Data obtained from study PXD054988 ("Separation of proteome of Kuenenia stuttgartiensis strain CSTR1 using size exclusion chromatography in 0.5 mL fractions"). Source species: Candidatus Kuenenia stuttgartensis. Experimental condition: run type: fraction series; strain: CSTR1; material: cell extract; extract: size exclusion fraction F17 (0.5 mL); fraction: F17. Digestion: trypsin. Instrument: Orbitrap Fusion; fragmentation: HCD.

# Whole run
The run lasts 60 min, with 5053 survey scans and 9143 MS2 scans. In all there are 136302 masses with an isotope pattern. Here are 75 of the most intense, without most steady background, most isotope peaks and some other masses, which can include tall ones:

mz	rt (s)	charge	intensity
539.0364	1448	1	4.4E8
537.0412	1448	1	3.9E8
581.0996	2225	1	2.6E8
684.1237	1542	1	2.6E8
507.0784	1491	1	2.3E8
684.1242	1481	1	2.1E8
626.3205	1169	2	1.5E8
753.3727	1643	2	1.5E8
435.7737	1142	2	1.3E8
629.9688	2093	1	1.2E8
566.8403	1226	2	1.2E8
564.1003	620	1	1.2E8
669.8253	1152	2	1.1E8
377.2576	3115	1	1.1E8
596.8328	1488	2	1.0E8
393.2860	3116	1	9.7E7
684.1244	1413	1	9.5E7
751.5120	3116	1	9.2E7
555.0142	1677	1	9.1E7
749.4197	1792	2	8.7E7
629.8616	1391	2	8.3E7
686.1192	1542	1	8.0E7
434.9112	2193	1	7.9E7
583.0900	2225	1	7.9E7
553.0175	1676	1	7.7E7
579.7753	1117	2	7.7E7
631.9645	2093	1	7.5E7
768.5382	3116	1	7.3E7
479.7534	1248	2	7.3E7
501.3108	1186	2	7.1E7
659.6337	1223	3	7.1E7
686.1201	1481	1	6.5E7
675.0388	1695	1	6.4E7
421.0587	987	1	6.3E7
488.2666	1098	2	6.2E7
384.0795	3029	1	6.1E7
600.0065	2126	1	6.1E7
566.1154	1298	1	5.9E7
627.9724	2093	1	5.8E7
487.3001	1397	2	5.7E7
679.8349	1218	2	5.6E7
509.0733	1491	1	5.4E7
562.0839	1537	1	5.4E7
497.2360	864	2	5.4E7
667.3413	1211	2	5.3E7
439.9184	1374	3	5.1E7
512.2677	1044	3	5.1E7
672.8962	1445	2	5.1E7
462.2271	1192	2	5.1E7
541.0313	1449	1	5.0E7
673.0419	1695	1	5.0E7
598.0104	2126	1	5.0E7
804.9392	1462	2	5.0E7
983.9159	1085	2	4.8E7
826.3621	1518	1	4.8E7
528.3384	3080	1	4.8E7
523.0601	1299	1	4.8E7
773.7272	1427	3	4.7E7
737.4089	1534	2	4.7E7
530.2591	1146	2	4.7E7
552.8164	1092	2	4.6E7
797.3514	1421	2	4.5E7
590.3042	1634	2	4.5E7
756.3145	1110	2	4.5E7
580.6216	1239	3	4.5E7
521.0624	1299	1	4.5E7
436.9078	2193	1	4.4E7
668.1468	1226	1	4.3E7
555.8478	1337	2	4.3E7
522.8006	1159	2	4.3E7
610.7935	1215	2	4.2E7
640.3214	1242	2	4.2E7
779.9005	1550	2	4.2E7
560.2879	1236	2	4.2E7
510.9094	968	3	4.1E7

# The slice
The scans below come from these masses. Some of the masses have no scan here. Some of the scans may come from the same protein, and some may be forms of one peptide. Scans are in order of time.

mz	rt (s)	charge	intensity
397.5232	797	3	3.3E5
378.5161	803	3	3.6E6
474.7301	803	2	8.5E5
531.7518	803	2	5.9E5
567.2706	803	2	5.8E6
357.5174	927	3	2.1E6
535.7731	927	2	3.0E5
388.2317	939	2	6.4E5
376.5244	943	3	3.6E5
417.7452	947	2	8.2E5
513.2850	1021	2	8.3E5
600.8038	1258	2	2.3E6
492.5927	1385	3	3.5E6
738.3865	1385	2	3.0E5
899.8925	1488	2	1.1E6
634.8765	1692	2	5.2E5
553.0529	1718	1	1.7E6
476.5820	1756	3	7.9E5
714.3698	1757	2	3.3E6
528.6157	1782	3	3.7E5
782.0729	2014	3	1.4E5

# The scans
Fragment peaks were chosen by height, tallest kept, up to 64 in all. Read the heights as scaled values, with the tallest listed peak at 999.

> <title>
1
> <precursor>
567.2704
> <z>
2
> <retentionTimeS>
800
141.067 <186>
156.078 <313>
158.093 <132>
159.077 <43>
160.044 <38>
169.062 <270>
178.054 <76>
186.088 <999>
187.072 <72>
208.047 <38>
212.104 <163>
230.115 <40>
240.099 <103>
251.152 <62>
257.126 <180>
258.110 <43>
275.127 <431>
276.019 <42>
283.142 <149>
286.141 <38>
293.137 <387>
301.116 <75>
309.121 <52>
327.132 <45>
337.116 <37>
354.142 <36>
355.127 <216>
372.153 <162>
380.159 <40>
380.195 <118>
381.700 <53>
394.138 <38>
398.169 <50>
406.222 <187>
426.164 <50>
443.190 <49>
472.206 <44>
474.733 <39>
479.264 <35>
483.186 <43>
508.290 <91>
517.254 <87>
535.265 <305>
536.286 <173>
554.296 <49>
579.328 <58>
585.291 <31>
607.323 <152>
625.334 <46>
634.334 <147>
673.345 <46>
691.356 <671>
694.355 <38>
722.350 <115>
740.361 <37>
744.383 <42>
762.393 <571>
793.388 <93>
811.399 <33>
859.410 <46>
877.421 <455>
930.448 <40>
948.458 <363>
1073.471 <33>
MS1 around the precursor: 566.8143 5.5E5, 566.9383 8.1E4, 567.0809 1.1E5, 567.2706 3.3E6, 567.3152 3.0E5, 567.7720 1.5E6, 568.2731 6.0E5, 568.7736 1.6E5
Fragment assignments: y1 156.08, a2 158.09, AD-CO internal 159.08, b2-NH3 169.06, b2 186.09, AD internal 187.07, b3-NH3 240.10, IH internal 251.15, b3 257.13, ADA internal 258.11, y2-H2O 275.13, GVE internal 286.14, y2 293.14, NAD internal 301.12, b4-H2O 354.14, b4-NH3 355.13, b4 372.15, EIH internal 380.20, y7 2+ 381.70, y3 406.22, b5-NH3 426.16, b5 443.19, y9 2+ 474.73, VEIH internal 479.26, b6-NH3 483.19, y4-H2O 517.25, y4 535.27, y5 634.33, y6-H2O 673.35, y6 691.36, y7-H2O 744.38, y7 762.39, y8-H2O 859.41, y8 877.42, y9-H2O 930.45, y9 948.46
Peptide matches:
  ANADAGVEIHH: very strong, 99%
Protein: Hydroxylamine oxidoreductase (hao, Q1PX48, Kuenenia stuttgartiensis)

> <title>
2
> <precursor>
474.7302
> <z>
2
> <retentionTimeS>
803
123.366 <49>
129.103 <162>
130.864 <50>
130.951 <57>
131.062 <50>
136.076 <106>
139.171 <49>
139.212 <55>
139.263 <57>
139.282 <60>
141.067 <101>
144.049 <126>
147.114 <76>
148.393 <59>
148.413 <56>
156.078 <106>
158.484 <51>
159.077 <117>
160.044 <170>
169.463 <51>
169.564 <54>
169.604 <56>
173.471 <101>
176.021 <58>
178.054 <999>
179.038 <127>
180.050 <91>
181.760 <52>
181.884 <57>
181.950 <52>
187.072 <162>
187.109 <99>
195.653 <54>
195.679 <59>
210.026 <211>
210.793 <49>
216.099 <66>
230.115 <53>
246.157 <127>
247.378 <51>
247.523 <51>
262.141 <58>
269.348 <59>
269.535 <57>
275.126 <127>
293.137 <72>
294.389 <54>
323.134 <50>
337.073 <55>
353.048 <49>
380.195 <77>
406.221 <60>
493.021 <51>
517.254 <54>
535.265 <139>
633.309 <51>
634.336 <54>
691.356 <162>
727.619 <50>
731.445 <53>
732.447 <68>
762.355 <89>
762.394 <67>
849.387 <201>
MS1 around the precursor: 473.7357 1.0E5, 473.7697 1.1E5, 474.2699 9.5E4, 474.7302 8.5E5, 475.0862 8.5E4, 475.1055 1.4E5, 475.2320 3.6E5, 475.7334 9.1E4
Against scan 1, this peptide measures about 185.08 Da lighter. The two peak together, so the shorter may have broken off the longer in the ion source. Recurring here: scan 1's y1, y2, y3, y4, y5, y6 and y7. Moved by the same mass: scan 1's b4 to 187.07 (b2 here).
Fragment assignments: y1 156.08, a2 159.08, b2 187.07, a3 230.12, y2-H2O 275.13, y2 293.14, y3 406.22, y4-H2O 517.25, y4 535.27, y5 634.34, y6 691.36, y7 762.39
Peptide matches:
  ADAGVEIHH: very strong, 99%
Protein: Hydroxylamine oxidoreductase (hao, Q1PX48, Kuenenia stuttgartiensis)

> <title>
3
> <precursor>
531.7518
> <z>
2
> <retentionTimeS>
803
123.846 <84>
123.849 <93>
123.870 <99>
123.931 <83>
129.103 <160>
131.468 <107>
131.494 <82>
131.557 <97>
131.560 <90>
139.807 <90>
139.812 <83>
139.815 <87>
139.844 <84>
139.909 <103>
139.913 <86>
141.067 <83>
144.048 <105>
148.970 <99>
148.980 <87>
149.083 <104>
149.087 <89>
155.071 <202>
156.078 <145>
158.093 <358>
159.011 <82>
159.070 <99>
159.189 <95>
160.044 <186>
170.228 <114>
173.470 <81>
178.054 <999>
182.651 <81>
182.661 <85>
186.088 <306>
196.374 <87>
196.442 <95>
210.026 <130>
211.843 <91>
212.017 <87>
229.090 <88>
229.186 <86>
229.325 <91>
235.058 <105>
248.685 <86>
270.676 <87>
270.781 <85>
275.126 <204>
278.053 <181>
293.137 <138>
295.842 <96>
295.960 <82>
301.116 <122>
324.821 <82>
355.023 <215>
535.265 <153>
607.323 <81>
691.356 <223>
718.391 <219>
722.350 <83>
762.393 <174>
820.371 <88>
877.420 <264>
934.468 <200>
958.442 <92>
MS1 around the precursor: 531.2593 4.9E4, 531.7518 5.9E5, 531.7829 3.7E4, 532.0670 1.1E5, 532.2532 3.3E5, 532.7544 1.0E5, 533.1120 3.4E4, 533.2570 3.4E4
Compared with scan 1, the neutral mass is about 71.04 Da lighter. The two peak together, so the shorter may have broken off the longer in the ion source. Shared peaks include that scan's y1, y2, y4, y6, y7 and y8. Shifted by that mass: that scan's b3 to 186.09 (b2 here), b4 to 301.12 (b3 here).
Fragment assignments: y1 156.08, a2 158.09, b2 186.09, y2-H2O 275.13, y2 293.14, b3 301.12, y4 535.27, y6 691.36, y7 762.39, y8 877.42
Peptide matches:
  NADAGVEIHH: very strong, 99%
Protein: Hydroxylamine oxidoreductase (hao, Q1PX48, Kuenenia stuttgartiensis)

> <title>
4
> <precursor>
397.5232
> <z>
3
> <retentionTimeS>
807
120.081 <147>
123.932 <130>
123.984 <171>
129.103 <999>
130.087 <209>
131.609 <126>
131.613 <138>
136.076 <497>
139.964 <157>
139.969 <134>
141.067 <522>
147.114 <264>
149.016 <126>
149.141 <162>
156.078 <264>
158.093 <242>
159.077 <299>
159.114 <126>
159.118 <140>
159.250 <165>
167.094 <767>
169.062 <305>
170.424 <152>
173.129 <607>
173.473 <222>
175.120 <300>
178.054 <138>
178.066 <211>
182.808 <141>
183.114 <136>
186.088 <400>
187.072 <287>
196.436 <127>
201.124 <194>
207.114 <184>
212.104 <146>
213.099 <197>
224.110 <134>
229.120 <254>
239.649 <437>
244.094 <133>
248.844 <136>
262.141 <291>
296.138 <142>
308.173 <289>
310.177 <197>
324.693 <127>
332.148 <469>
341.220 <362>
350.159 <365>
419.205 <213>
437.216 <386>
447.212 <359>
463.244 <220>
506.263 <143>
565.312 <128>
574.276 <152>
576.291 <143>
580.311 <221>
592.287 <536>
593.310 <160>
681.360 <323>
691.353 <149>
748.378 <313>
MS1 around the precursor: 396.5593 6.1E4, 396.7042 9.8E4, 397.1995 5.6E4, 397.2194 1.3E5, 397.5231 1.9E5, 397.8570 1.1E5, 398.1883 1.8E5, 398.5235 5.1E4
Fragment assignments: a2 158.09, b2-NH3 169.06, b2 186.09, y1 213.10, y2-H2O 332.15, y2 350.16, y3 463.24, y4-H2O 574.28, y4 592.29, y5 691.35, y6 748.38
Peptide matches:
  ANADAGVEIHH(+57.02): weak, 40%
  ANADAGVEIH(+57.02)H: very weak, 30%
Protein: Hydroxylamine oxidoreductase (hao, Q1PX48, Kuenenia stuttgartiensis), if the peptide is right

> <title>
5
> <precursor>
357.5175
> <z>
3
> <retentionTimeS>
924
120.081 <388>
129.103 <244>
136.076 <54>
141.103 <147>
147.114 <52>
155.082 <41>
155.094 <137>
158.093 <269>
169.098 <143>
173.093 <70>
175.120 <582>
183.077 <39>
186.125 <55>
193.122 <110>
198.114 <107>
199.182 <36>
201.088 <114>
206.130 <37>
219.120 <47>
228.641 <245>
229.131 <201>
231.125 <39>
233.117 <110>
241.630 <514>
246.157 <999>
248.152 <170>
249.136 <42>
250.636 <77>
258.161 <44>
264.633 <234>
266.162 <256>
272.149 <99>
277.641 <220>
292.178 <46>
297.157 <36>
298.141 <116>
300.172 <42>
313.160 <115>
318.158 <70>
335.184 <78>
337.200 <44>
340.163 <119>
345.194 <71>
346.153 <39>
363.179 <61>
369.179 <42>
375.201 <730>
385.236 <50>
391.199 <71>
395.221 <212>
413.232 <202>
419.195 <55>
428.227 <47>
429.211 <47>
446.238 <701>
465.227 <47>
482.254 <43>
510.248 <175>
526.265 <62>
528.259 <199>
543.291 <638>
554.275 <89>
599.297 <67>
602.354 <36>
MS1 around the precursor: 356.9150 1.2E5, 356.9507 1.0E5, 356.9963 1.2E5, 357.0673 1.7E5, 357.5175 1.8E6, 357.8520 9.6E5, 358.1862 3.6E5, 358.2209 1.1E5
Fragment assignments: F immonium 120.08, PA-CO internal 141.10, y1-NH3 158.09, PA internal 169.10, AE-CO internal 173.09, y1 175.12, AE-H2O internal 183.08, b3-H2O 2+ 198.11, AE internal 201.09, y2-NH3 229.13, y2 246.16, b2-H2O 248.15, b2-NH3 249.14, b4 2+ 264.63, b2 266.16, y5 2+ 272.15, PAE internal 298.14, b5 2+ 313.16, b6-NH3 2+ 340.16, PAEA internal 369.18, y3 375.20, a3 385.24, KFD internal 391.20, b3-H2O 395.22, b3 413.23, y4-H2O 428.23, y4-NH3 429.21, y4 446.24, b4-H2O 510.25, y5-NH3 526.27, b4 528.26, y5 543.29
Peptide matches:
  HKFDPAEAR: very strong, 99%
Protein: Hydroxylamine oxidoreductase (hao, Q1PX48, Kuenenia stuttgartiensis)

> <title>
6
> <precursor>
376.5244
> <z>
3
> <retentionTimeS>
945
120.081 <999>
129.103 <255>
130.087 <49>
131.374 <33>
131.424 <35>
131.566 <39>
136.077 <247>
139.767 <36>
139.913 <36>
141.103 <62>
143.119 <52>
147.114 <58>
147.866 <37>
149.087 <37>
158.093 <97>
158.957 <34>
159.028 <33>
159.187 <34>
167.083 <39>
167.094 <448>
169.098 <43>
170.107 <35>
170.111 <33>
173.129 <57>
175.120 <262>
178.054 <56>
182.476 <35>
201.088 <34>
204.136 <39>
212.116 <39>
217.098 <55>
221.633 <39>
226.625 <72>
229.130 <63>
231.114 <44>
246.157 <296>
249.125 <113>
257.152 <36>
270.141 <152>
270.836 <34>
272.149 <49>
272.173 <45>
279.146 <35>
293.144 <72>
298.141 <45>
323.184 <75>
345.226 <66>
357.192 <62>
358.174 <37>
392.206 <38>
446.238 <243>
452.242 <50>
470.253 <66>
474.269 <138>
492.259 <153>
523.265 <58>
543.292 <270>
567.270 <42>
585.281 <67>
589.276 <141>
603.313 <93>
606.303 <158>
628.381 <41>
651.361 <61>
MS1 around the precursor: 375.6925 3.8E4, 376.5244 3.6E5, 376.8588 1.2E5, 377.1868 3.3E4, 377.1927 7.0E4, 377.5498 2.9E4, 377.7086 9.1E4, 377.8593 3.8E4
Fragment assignments: F immonium 120.08, PA-CO internal 141.10, y1-NH3 158.09, a1 167.09, PA internal 169.10, y1 175.12, AE internal 201.09, b3-H2O 2+ 226.63, y2-NH3 229.13, y2 246.16, y5 2+ 272.15, b4 2+ 293.14, PAE internal 298.14, b2 323.18, y3-H2O 357.19, y3-NH3 358.17, y4 446.24, b3-H2O 452.24, b3 470.25, y5 543.29, b4-H2O 567.27, b4 585.28
Peptide matches:
  (+57.02)-HKFDPAEAR: weak, 45%
  H(+57.02)KFDPAEAR: very weak, 25%
Protein: Hydroxylamine oxidoreductase (hao, Q1PX48, Kuenenia stuttgartiensis), if the peptide is right

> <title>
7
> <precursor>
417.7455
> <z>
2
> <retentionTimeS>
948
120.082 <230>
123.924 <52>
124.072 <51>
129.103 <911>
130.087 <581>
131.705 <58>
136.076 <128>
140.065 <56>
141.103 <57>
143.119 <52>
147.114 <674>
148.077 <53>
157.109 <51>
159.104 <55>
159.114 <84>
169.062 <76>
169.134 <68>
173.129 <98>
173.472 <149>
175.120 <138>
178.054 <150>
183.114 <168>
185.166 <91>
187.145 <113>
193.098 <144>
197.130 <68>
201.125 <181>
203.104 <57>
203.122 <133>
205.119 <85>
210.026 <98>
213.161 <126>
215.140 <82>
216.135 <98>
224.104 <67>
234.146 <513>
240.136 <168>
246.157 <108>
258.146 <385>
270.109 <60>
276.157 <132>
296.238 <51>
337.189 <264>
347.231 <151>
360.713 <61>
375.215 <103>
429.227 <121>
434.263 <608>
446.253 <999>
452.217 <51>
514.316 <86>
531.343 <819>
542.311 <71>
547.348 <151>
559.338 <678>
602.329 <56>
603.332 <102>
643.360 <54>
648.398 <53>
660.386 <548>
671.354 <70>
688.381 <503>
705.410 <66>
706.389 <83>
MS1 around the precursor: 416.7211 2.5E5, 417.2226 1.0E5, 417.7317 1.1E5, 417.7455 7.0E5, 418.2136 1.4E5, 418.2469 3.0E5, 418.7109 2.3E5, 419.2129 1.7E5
Fragment assignments: F immonium 120.08, y1-H2O 129.10, y1-NH3 130.09, y1 147.11, y2-H2O 258.15, y2 276.16, b3 375.22, b4-NH3 429.23, b4 446.25, a5 531.34, b5-NH3 542.31, b5 559.34, a6 660.39, b6-NH3 671.35, b6 688.38
Peptide matches:
  RFAAIEK: weak, 55%
Protein: Hydroxylamine oxidoreductase (hao, Q1PX48, Kuenenia stuttgartiensis), if the peptide is right

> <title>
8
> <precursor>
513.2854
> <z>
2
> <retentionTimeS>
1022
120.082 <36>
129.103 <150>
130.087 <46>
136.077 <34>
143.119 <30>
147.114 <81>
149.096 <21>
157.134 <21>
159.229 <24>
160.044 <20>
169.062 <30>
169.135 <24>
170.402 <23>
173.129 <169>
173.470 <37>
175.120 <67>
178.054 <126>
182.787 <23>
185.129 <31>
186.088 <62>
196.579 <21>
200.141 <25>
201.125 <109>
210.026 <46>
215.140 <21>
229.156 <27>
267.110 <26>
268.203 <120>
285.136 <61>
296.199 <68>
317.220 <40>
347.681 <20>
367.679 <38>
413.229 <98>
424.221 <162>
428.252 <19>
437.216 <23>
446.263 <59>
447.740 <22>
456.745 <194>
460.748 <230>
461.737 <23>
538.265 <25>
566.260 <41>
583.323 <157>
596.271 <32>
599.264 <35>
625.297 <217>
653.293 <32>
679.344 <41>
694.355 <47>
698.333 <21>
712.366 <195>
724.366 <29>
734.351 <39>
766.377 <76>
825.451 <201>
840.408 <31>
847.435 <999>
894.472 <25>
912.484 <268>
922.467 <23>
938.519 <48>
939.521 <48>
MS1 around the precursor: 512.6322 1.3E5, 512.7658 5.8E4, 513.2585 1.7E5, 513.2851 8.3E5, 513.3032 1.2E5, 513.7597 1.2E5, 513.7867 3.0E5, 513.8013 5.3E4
Fragment assignments: y1-H2O 129.10, y1-NH3 130.09, y1 147.11, a2 173.13, b2 201.13, b3-H2O 296.20, y3 317.22, y6-H2O 2+ 347.68, y7 2+ 413.23, y4-H2O 428.25, HEGI internal 437.22, y4 446.26, y8-H2O 2+ 447.74, y8 2+ 456.75, y5 583.32, y6-H2O 694.36, y6 712.37, b7 766.38, y7 825.45, y8-H2O 894.47, y8 912.48
Peptide matches:
  LSLEHEGIK: very strong, 99%
Protein: Carbon monoxide dehydrogenase accessory protein CooC (cooC, A0A2C9CE12, Kuenenia stuttgartiensis)

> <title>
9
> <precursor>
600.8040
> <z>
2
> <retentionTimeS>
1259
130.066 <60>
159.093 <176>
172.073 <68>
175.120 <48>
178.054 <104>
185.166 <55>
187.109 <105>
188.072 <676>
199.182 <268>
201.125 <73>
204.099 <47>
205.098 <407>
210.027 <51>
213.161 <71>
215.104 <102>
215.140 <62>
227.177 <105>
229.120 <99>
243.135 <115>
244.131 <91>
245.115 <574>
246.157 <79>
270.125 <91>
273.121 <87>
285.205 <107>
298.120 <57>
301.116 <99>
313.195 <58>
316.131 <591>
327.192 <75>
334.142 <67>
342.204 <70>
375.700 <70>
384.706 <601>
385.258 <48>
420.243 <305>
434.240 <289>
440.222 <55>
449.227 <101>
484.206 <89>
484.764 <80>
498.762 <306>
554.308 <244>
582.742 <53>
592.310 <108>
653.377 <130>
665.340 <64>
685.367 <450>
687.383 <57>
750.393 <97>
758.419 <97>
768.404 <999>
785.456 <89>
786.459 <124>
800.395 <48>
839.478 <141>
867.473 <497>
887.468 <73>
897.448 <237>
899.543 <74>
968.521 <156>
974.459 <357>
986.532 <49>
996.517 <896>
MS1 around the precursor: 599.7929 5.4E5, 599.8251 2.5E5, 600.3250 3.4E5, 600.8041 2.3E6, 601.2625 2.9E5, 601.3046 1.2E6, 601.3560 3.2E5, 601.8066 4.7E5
Fragment assignments: W immonium 159.09, DV-CO internal 187.11, VE-CO internal 201.13, y1 205.10, DV internal 215.10, VE internal 229.12, b2 285.21, y2-H2O 316.13, b6 2+ 327.19, y2 334.14, b7-H2O 2+ 375.70, b7 2+ 384.71, b8 2+ 434.24, PGDVD internal 484.21, b9 2+ 498.76, b5 554.31, b6 653.38, b7-H2O 750.39, b7 768.40, a8 839.48, b8 867.47, a9 968.52, b9 996.52
Peptide matches:
  RKPGDVDVEW: very strong, 99%
Protein: Hydroxylamine oxidoreductase (hao, Q1PX48, Kuenenia stuttgartiensis)

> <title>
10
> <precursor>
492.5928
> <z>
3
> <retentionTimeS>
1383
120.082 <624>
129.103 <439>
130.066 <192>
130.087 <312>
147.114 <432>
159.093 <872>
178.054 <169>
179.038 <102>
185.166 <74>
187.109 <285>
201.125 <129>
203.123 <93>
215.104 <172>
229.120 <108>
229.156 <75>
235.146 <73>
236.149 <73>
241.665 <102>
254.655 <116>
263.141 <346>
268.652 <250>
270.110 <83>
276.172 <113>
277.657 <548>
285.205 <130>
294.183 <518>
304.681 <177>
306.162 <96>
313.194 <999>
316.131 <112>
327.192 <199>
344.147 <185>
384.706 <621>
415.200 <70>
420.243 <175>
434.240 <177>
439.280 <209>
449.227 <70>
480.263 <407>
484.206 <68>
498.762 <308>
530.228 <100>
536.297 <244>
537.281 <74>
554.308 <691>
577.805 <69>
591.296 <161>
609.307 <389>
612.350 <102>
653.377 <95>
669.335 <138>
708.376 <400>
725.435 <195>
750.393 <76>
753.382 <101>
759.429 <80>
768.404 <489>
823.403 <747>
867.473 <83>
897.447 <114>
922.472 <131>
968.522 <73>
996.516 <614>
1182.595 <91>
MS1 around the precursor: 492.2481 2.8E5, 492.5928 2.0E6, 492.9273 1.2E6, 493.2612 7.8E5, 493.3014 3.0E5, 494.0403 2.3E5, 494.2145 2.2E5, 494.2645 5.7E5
Relative to scan 9, the neutral mass is about 275.16 Da heavier. Recurring here: scan 9's b6, b6 2+, b7, b7 2+, b8, b8 2+, b9 and b9 2+. Shifted by that mass: that scan's y1 to 480.26 (y3 here), y2 to 609.31 (y4 here).
Fragment assignments: F immonium 120.08, y1-H2O 129.10, y1-NH3 130.09, y1 147.11, W immonium 159.09, DV-CO internal 187.11, VE-CO internal 201.13, DV internal 215.10, VE internal 229.12, b5-H2O 2+ 268.65, PGD internal 270.11, y2-H2O 276.17, b5 2+ 277.66, b2 285.21, y2 294.18, EW internal 316.13, b6 2+ 327.19, DVE internal 344.15, b7 2+ 384.71, VEW internal 415.20, b8 2+ 434.24, b4 439.28, y3 480.26, PGDVD internal 484.21, b9 2+ 498.76, DVEW internal 530.23, b5-H2O 536.30, b5-NH3 537.28, b5 554.31, y4-H2O 591.30, y4 609.31, b6 653.38, y5 708.38, b7-H2O 750.39, b7 768.40, y6 823.40, b8 867.47, y7 922.47, a9 968.52, b9 996.52, b10 1182.60
Peptide matches:
  RKPGDVDVEWFK: very strong, 99%
Protein: Hydroxylamine oxidoreductase (hao, Q1PX48, Kuenenia stuttgartiensis)

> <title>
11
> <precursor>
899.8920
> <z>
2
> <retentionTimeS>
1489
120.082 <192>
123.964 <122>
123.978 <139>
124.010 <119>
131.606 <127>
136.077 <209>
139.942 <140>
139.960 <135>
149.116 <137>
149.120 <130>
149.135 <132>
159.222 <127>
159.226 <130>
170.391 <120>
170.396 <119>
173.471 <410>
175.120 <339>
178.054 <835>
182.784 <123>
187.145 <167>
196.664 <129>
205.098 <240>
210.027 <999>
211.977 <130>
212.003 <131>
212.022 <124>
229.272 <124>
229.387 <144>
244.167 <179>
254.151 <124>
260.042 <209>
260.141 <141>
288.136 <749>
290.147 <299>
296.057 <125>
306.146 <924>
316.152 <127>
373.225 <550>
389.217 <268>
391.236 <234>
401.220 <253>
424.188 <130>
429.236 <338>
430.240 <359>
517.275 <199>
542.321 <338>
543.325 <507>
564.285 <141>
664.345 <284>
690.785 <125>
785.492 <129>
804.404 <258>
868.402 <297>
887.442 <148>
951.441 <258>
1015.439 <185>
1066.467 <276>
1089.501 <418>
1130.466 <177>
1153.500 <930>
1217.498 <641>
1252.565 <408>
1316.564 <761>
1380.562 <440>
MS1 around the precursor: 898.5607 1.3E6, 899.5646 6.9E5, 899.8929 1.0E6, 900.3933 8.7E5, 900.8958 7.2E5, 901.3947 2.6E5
Fragment assignments: F immonium 120.08, Y immonium 136.08, y1 175.12, b2 205.10, b3-H2O 288.14, y2 290.15, b3 306.15, y3 389.22, b4-H2O 401.22, y4 517.28, b5-H2O 564.29, y5 664.35, y11 2+ 690.79, y7-CH4SO 804.40, y7 868.40, y8-CH4SO 951.44, y8 1015.44, y9-CH4SO 1066.47, y9 1130.47, y10-CH4SO 1153.50, y10 1217.50, y11-CH4SO 1316.56, y11 1380.56
Peptide matches:
  FGTIYSDM(+15.99)GM(+15.99)FQVDR: very strong, 99%
Protein: Hydroxylamine oxidoreductase (hao, Q1PX48, Kuenenia stuttgartiensis)

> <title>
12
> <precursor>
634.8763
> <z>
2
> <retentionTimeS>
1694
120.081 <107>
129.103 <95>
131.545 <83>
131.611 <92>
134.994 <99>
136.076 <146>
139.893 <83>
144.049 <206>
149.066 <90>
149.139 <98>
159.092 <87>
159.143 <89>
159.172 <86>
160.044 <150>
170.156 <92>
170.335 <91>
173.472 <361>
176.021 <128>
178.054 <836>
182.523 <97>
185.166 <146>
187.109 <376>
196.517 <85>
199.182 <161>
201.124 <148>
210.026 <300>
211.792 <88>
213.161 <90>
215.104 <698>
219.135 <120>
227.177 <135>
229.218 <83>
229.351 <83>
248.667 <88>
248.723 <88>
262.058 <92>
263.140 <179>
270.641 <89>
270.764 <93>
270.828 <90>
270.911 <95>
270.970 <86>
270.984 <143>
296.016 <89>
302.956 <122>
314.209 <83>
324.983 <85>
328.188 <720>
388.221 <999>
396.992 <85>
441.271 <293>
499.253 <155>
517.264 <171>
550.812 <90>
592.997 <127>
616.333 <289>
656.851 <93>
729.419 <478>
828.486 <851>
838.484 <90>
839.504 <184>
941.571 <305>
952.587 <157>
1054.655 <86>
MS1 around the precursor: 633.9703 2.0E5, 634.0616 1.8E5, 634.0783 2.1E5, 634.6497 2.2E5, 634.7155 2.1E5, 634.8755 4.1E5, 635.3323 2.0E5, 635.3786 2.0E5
Fragment assignments: y1-H2O 129.10, VL-CO internal 185.17, a2 187.11, LI-CO internal 199.18, VL internal 213.16, b2 215.10, LI internal 227.18, b3 328.19, y4 388.22, b4 441.27, y5-H2O 499.25, y5 517.26, y6 616.33, y7 729.42, y8 828.49, y9 941.57, y10 1054.66
Peptide matches:
  DVLIVIVEPGSK: very strong, 99%
Protein: Carbon monoxide dehydrogenase accessory protein CooC (cooC, A0A2C9CE12, Kuenenia stuttgartiensis)

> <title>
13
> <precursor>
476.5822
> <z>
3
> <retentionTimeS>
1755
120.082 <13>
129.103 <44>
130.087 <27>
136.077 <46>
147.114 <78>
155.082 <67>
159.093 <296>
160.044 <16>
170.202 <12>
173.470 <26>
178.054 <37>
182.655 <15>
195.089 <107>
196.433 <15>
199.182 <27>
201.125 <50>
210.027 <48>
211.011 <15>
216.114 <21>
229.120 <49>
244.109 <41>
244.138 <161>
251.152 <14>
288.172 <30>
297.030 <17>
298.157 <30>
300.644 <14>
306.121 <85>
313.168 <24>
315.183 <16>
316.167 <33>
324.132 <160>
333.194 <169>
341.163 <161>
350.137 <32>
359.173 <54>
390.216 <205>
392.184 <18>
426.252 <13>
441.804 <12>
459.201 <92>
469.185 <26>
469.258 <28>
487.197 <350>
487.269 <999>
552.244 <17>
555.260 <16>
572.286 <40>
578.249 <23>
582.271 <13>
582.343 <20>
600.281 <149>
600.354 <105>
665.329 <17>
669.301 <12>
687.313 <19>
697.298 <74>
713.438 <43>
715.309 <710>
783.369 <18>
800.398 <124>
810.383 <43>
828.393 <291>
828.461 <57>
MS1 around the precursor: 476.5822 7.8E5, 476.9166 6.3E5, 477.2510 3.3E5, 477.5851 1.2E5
Fragment assignments: y1-H2O 129.10, y1-NH3 130.09, Y immonium 136.08, y1 147.11, PG internal 155.08, W immonium 159.09, b2 195.09, LD-CO internal 201.13, GW-CO internal 216.11, LD internal 229.12, GW internal 244.11, y4 2+ 244.14, b5 2+ 300.64, b3-H2O 306.12, y2-H2O 315.18, y2-NH3 316.17, b3 324.13, y2 333.19, PGW internal 341.16, GEY internal 350.14, y3 390.22, YLD internal 392.18, a4 459.20, b4-H2O 469.19, y4-H2O 469.26, b4 487.20, y4 487.27, a5 572.29, b5-H2O 582.27, b5 600.28, y5 600.35, a6 687.31, b6-H2O 697.30, y6 713.44, b6 715.31, a7 800.40, b7-H2O 810.38, b7 828.39, y7 828.46
Peptide matches:
  HGEYLDLLPGWK: very strong, 99%
Protein: Hydroxylamine oxidoreductase (hao, Q1PX48, Kuenenia stuttgartiensis)

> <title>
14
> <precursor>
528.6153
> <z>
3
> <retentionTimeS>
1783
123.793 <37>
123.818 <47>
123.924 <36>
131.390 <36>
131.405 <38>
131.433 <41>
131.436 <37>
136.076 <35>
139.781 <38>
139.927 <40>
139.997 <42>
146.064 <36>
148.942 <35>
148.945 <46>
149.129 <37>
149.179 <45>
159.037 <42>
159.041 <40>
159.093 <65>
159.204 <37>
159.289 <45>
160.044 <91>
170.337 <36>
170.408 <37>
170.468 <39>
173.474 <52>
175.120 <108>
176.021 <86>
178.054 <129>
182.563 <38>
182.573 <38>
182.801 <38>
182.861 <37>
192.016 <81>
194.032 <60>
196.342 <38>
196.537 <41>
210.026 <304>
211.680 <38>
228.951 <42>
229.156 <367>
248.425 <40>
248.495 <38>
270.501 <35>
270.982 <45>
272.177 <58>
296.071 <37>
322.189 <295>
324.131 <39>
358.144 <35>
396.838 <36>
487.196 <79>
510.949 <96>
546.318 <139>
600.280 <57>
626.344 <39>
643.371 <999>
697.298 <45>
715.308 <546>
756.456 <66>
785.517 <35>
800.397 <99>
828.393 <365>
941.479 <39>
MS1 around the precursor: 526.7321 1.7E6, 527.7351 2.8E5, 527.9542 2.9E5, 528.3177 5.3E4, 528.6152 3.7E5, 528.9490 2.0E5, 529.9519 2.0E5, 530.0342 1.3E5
Compared with scan 13, the neutral mass is about 156.10 Da heavier. The peaks in common include scan 13's b3, b4, b5, b6 and b7. Shifted by that mass, divided by the ion's charge: that scan's y3 to 546.32 (y4 here), y4 to 643.37 (y5 here), y4 2+ to 322.19 (y5 2+ here), y5 to 756.46 (y6 here).
Fragment assignments: Y immonium 136.08, W immonium 159.09, y1 175.12, y5 2+ 322.19, b3 324.13, b4 487.20, y4 546.32, b5 600.28, y5-NH3 626.34, y5 643.37, b6-H2O 697.30, b6 715.31, y6 756.46, a7 800.40, b7 828.39, b8 941.48
Peptide matches:
  HGEYLDLLPGWKR: very strong, 99%
Protein: Hydroxylamine oxidoreductase (hao, Q1PX48, Kuenenia stuttgartiensis)

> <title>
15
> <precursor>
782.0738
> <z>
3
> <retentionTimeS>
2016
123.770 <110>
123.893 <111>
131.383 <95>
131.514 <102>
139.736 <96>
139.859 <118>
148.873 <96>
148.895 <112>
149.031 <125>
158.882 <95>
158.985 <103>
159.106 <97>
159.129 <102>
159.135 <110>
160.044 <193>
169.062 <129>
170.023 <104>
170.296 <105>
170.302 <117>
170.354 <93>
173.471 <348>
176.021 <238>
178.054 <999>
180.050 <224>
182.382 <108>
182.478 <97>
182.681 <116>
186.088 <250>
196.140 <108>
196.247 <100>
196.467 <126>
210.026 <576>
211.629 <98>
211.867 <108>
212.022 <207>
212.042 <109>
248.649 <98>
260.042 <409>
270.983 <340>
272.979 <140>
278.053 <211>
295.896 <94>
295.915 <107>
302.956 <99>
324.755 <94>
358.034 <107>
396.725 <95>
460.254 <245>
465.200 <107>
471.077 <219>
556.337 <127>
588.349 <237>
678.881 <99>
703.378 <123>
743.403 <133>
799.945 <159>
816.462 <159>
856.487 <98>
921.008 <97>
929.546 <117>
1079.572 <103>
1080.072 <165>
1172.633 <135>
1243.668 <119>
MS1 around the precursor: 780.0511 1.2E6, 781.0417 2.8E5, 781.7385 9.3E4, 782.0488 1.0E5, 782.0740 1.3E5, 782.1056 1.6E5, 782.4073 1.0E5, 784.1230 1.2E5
Fragment assignments: b2-NH3 169.06, b2 186.09, y4 460.25, y5 588.35, y12 2+ 678.88, y6 703.38, y13 2+ 743.40, y14 2+ 799.95, y7 816.46, y15 2+ 856.49, y16 2+ 921.01, y8 929.55, y19 2+ 1079.57, y19 2+ isotope 1080.07, y10 1172.63, y11 1243.67
Peptide matches:
  GQTTDELIELANEIIDKPSTR at M+1: very strong, 99%
Protein: Aspartokinase (lysC, Q1Q5R5, Kuenenia stuttgartiensis)

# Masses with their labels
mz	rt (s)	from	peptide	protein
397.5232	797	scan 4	ANADAGVEIHH(+57.02) (only a guess)	hao, if the peptide is right
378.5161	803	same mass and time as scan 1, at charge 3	ANADAGVEIHH	hao
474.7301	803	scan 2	ADAGVEIHH	hao
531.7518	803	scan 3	NADAGVEIHH	hao
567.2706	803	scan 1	ANADAGVEIHH	hao
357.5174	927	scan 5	HKFDPAEAR	hao
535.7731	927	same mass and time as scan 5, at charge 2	HKFDPAEAR	hao
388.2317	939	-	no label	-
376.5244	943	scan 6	(+57.02)-HKFDPAEAR (only a guess)	hao, if the peptide is right
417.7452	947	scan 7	RFAAIEK (uncertain)	hao, if the peptide is right
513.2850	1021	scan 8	LSLEHEGIK	cooC
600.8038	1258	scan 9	RKPGDVDVEW	hao
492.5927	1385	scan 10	RKPGDVDVEWFK	hao
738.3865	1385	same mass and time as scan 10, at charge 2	RKPGDVDVEWFK	hao
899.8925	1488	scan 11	FGTIYSDM(+15.99)GM(+15.99)FQVDR	hao
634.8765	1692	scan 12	DVLIVIVEPGSK	cooC
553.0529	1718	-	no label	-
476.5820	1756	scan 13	HGEYLDLLPGWK	hao
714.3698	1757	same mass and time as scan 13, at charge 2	HGEYLDLLPGWK	hao
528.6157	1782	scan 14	HGEYLDLLPGWKR	hao
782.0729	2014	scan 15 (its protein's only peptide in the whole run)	GQTTDELIELANEIIDKPSTR at M+1	lysC (rests on one peptide)

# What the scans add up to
- Scans 1, 2, 3, 5, 9, 10, 11, 13 and 14: 9 peptides of Hydroxylamine oxidoreductase (hao, Q1PX48, Kuenenia stuttgartiensis). These scans cover residues 241-249, 316-330, 495-518 and 526-536 of its 536 residues. Scans 4, 6 and 7 may belong here too.
- Scans 8 and 12: 2 peptides of Carbon monoxide dehydrogenase accessory protein CooC (cooC, A0A2C9CE12, Kuenenia stuttgartiensis). These scans cover residues 91-99 and 156-167 of its 257 residues.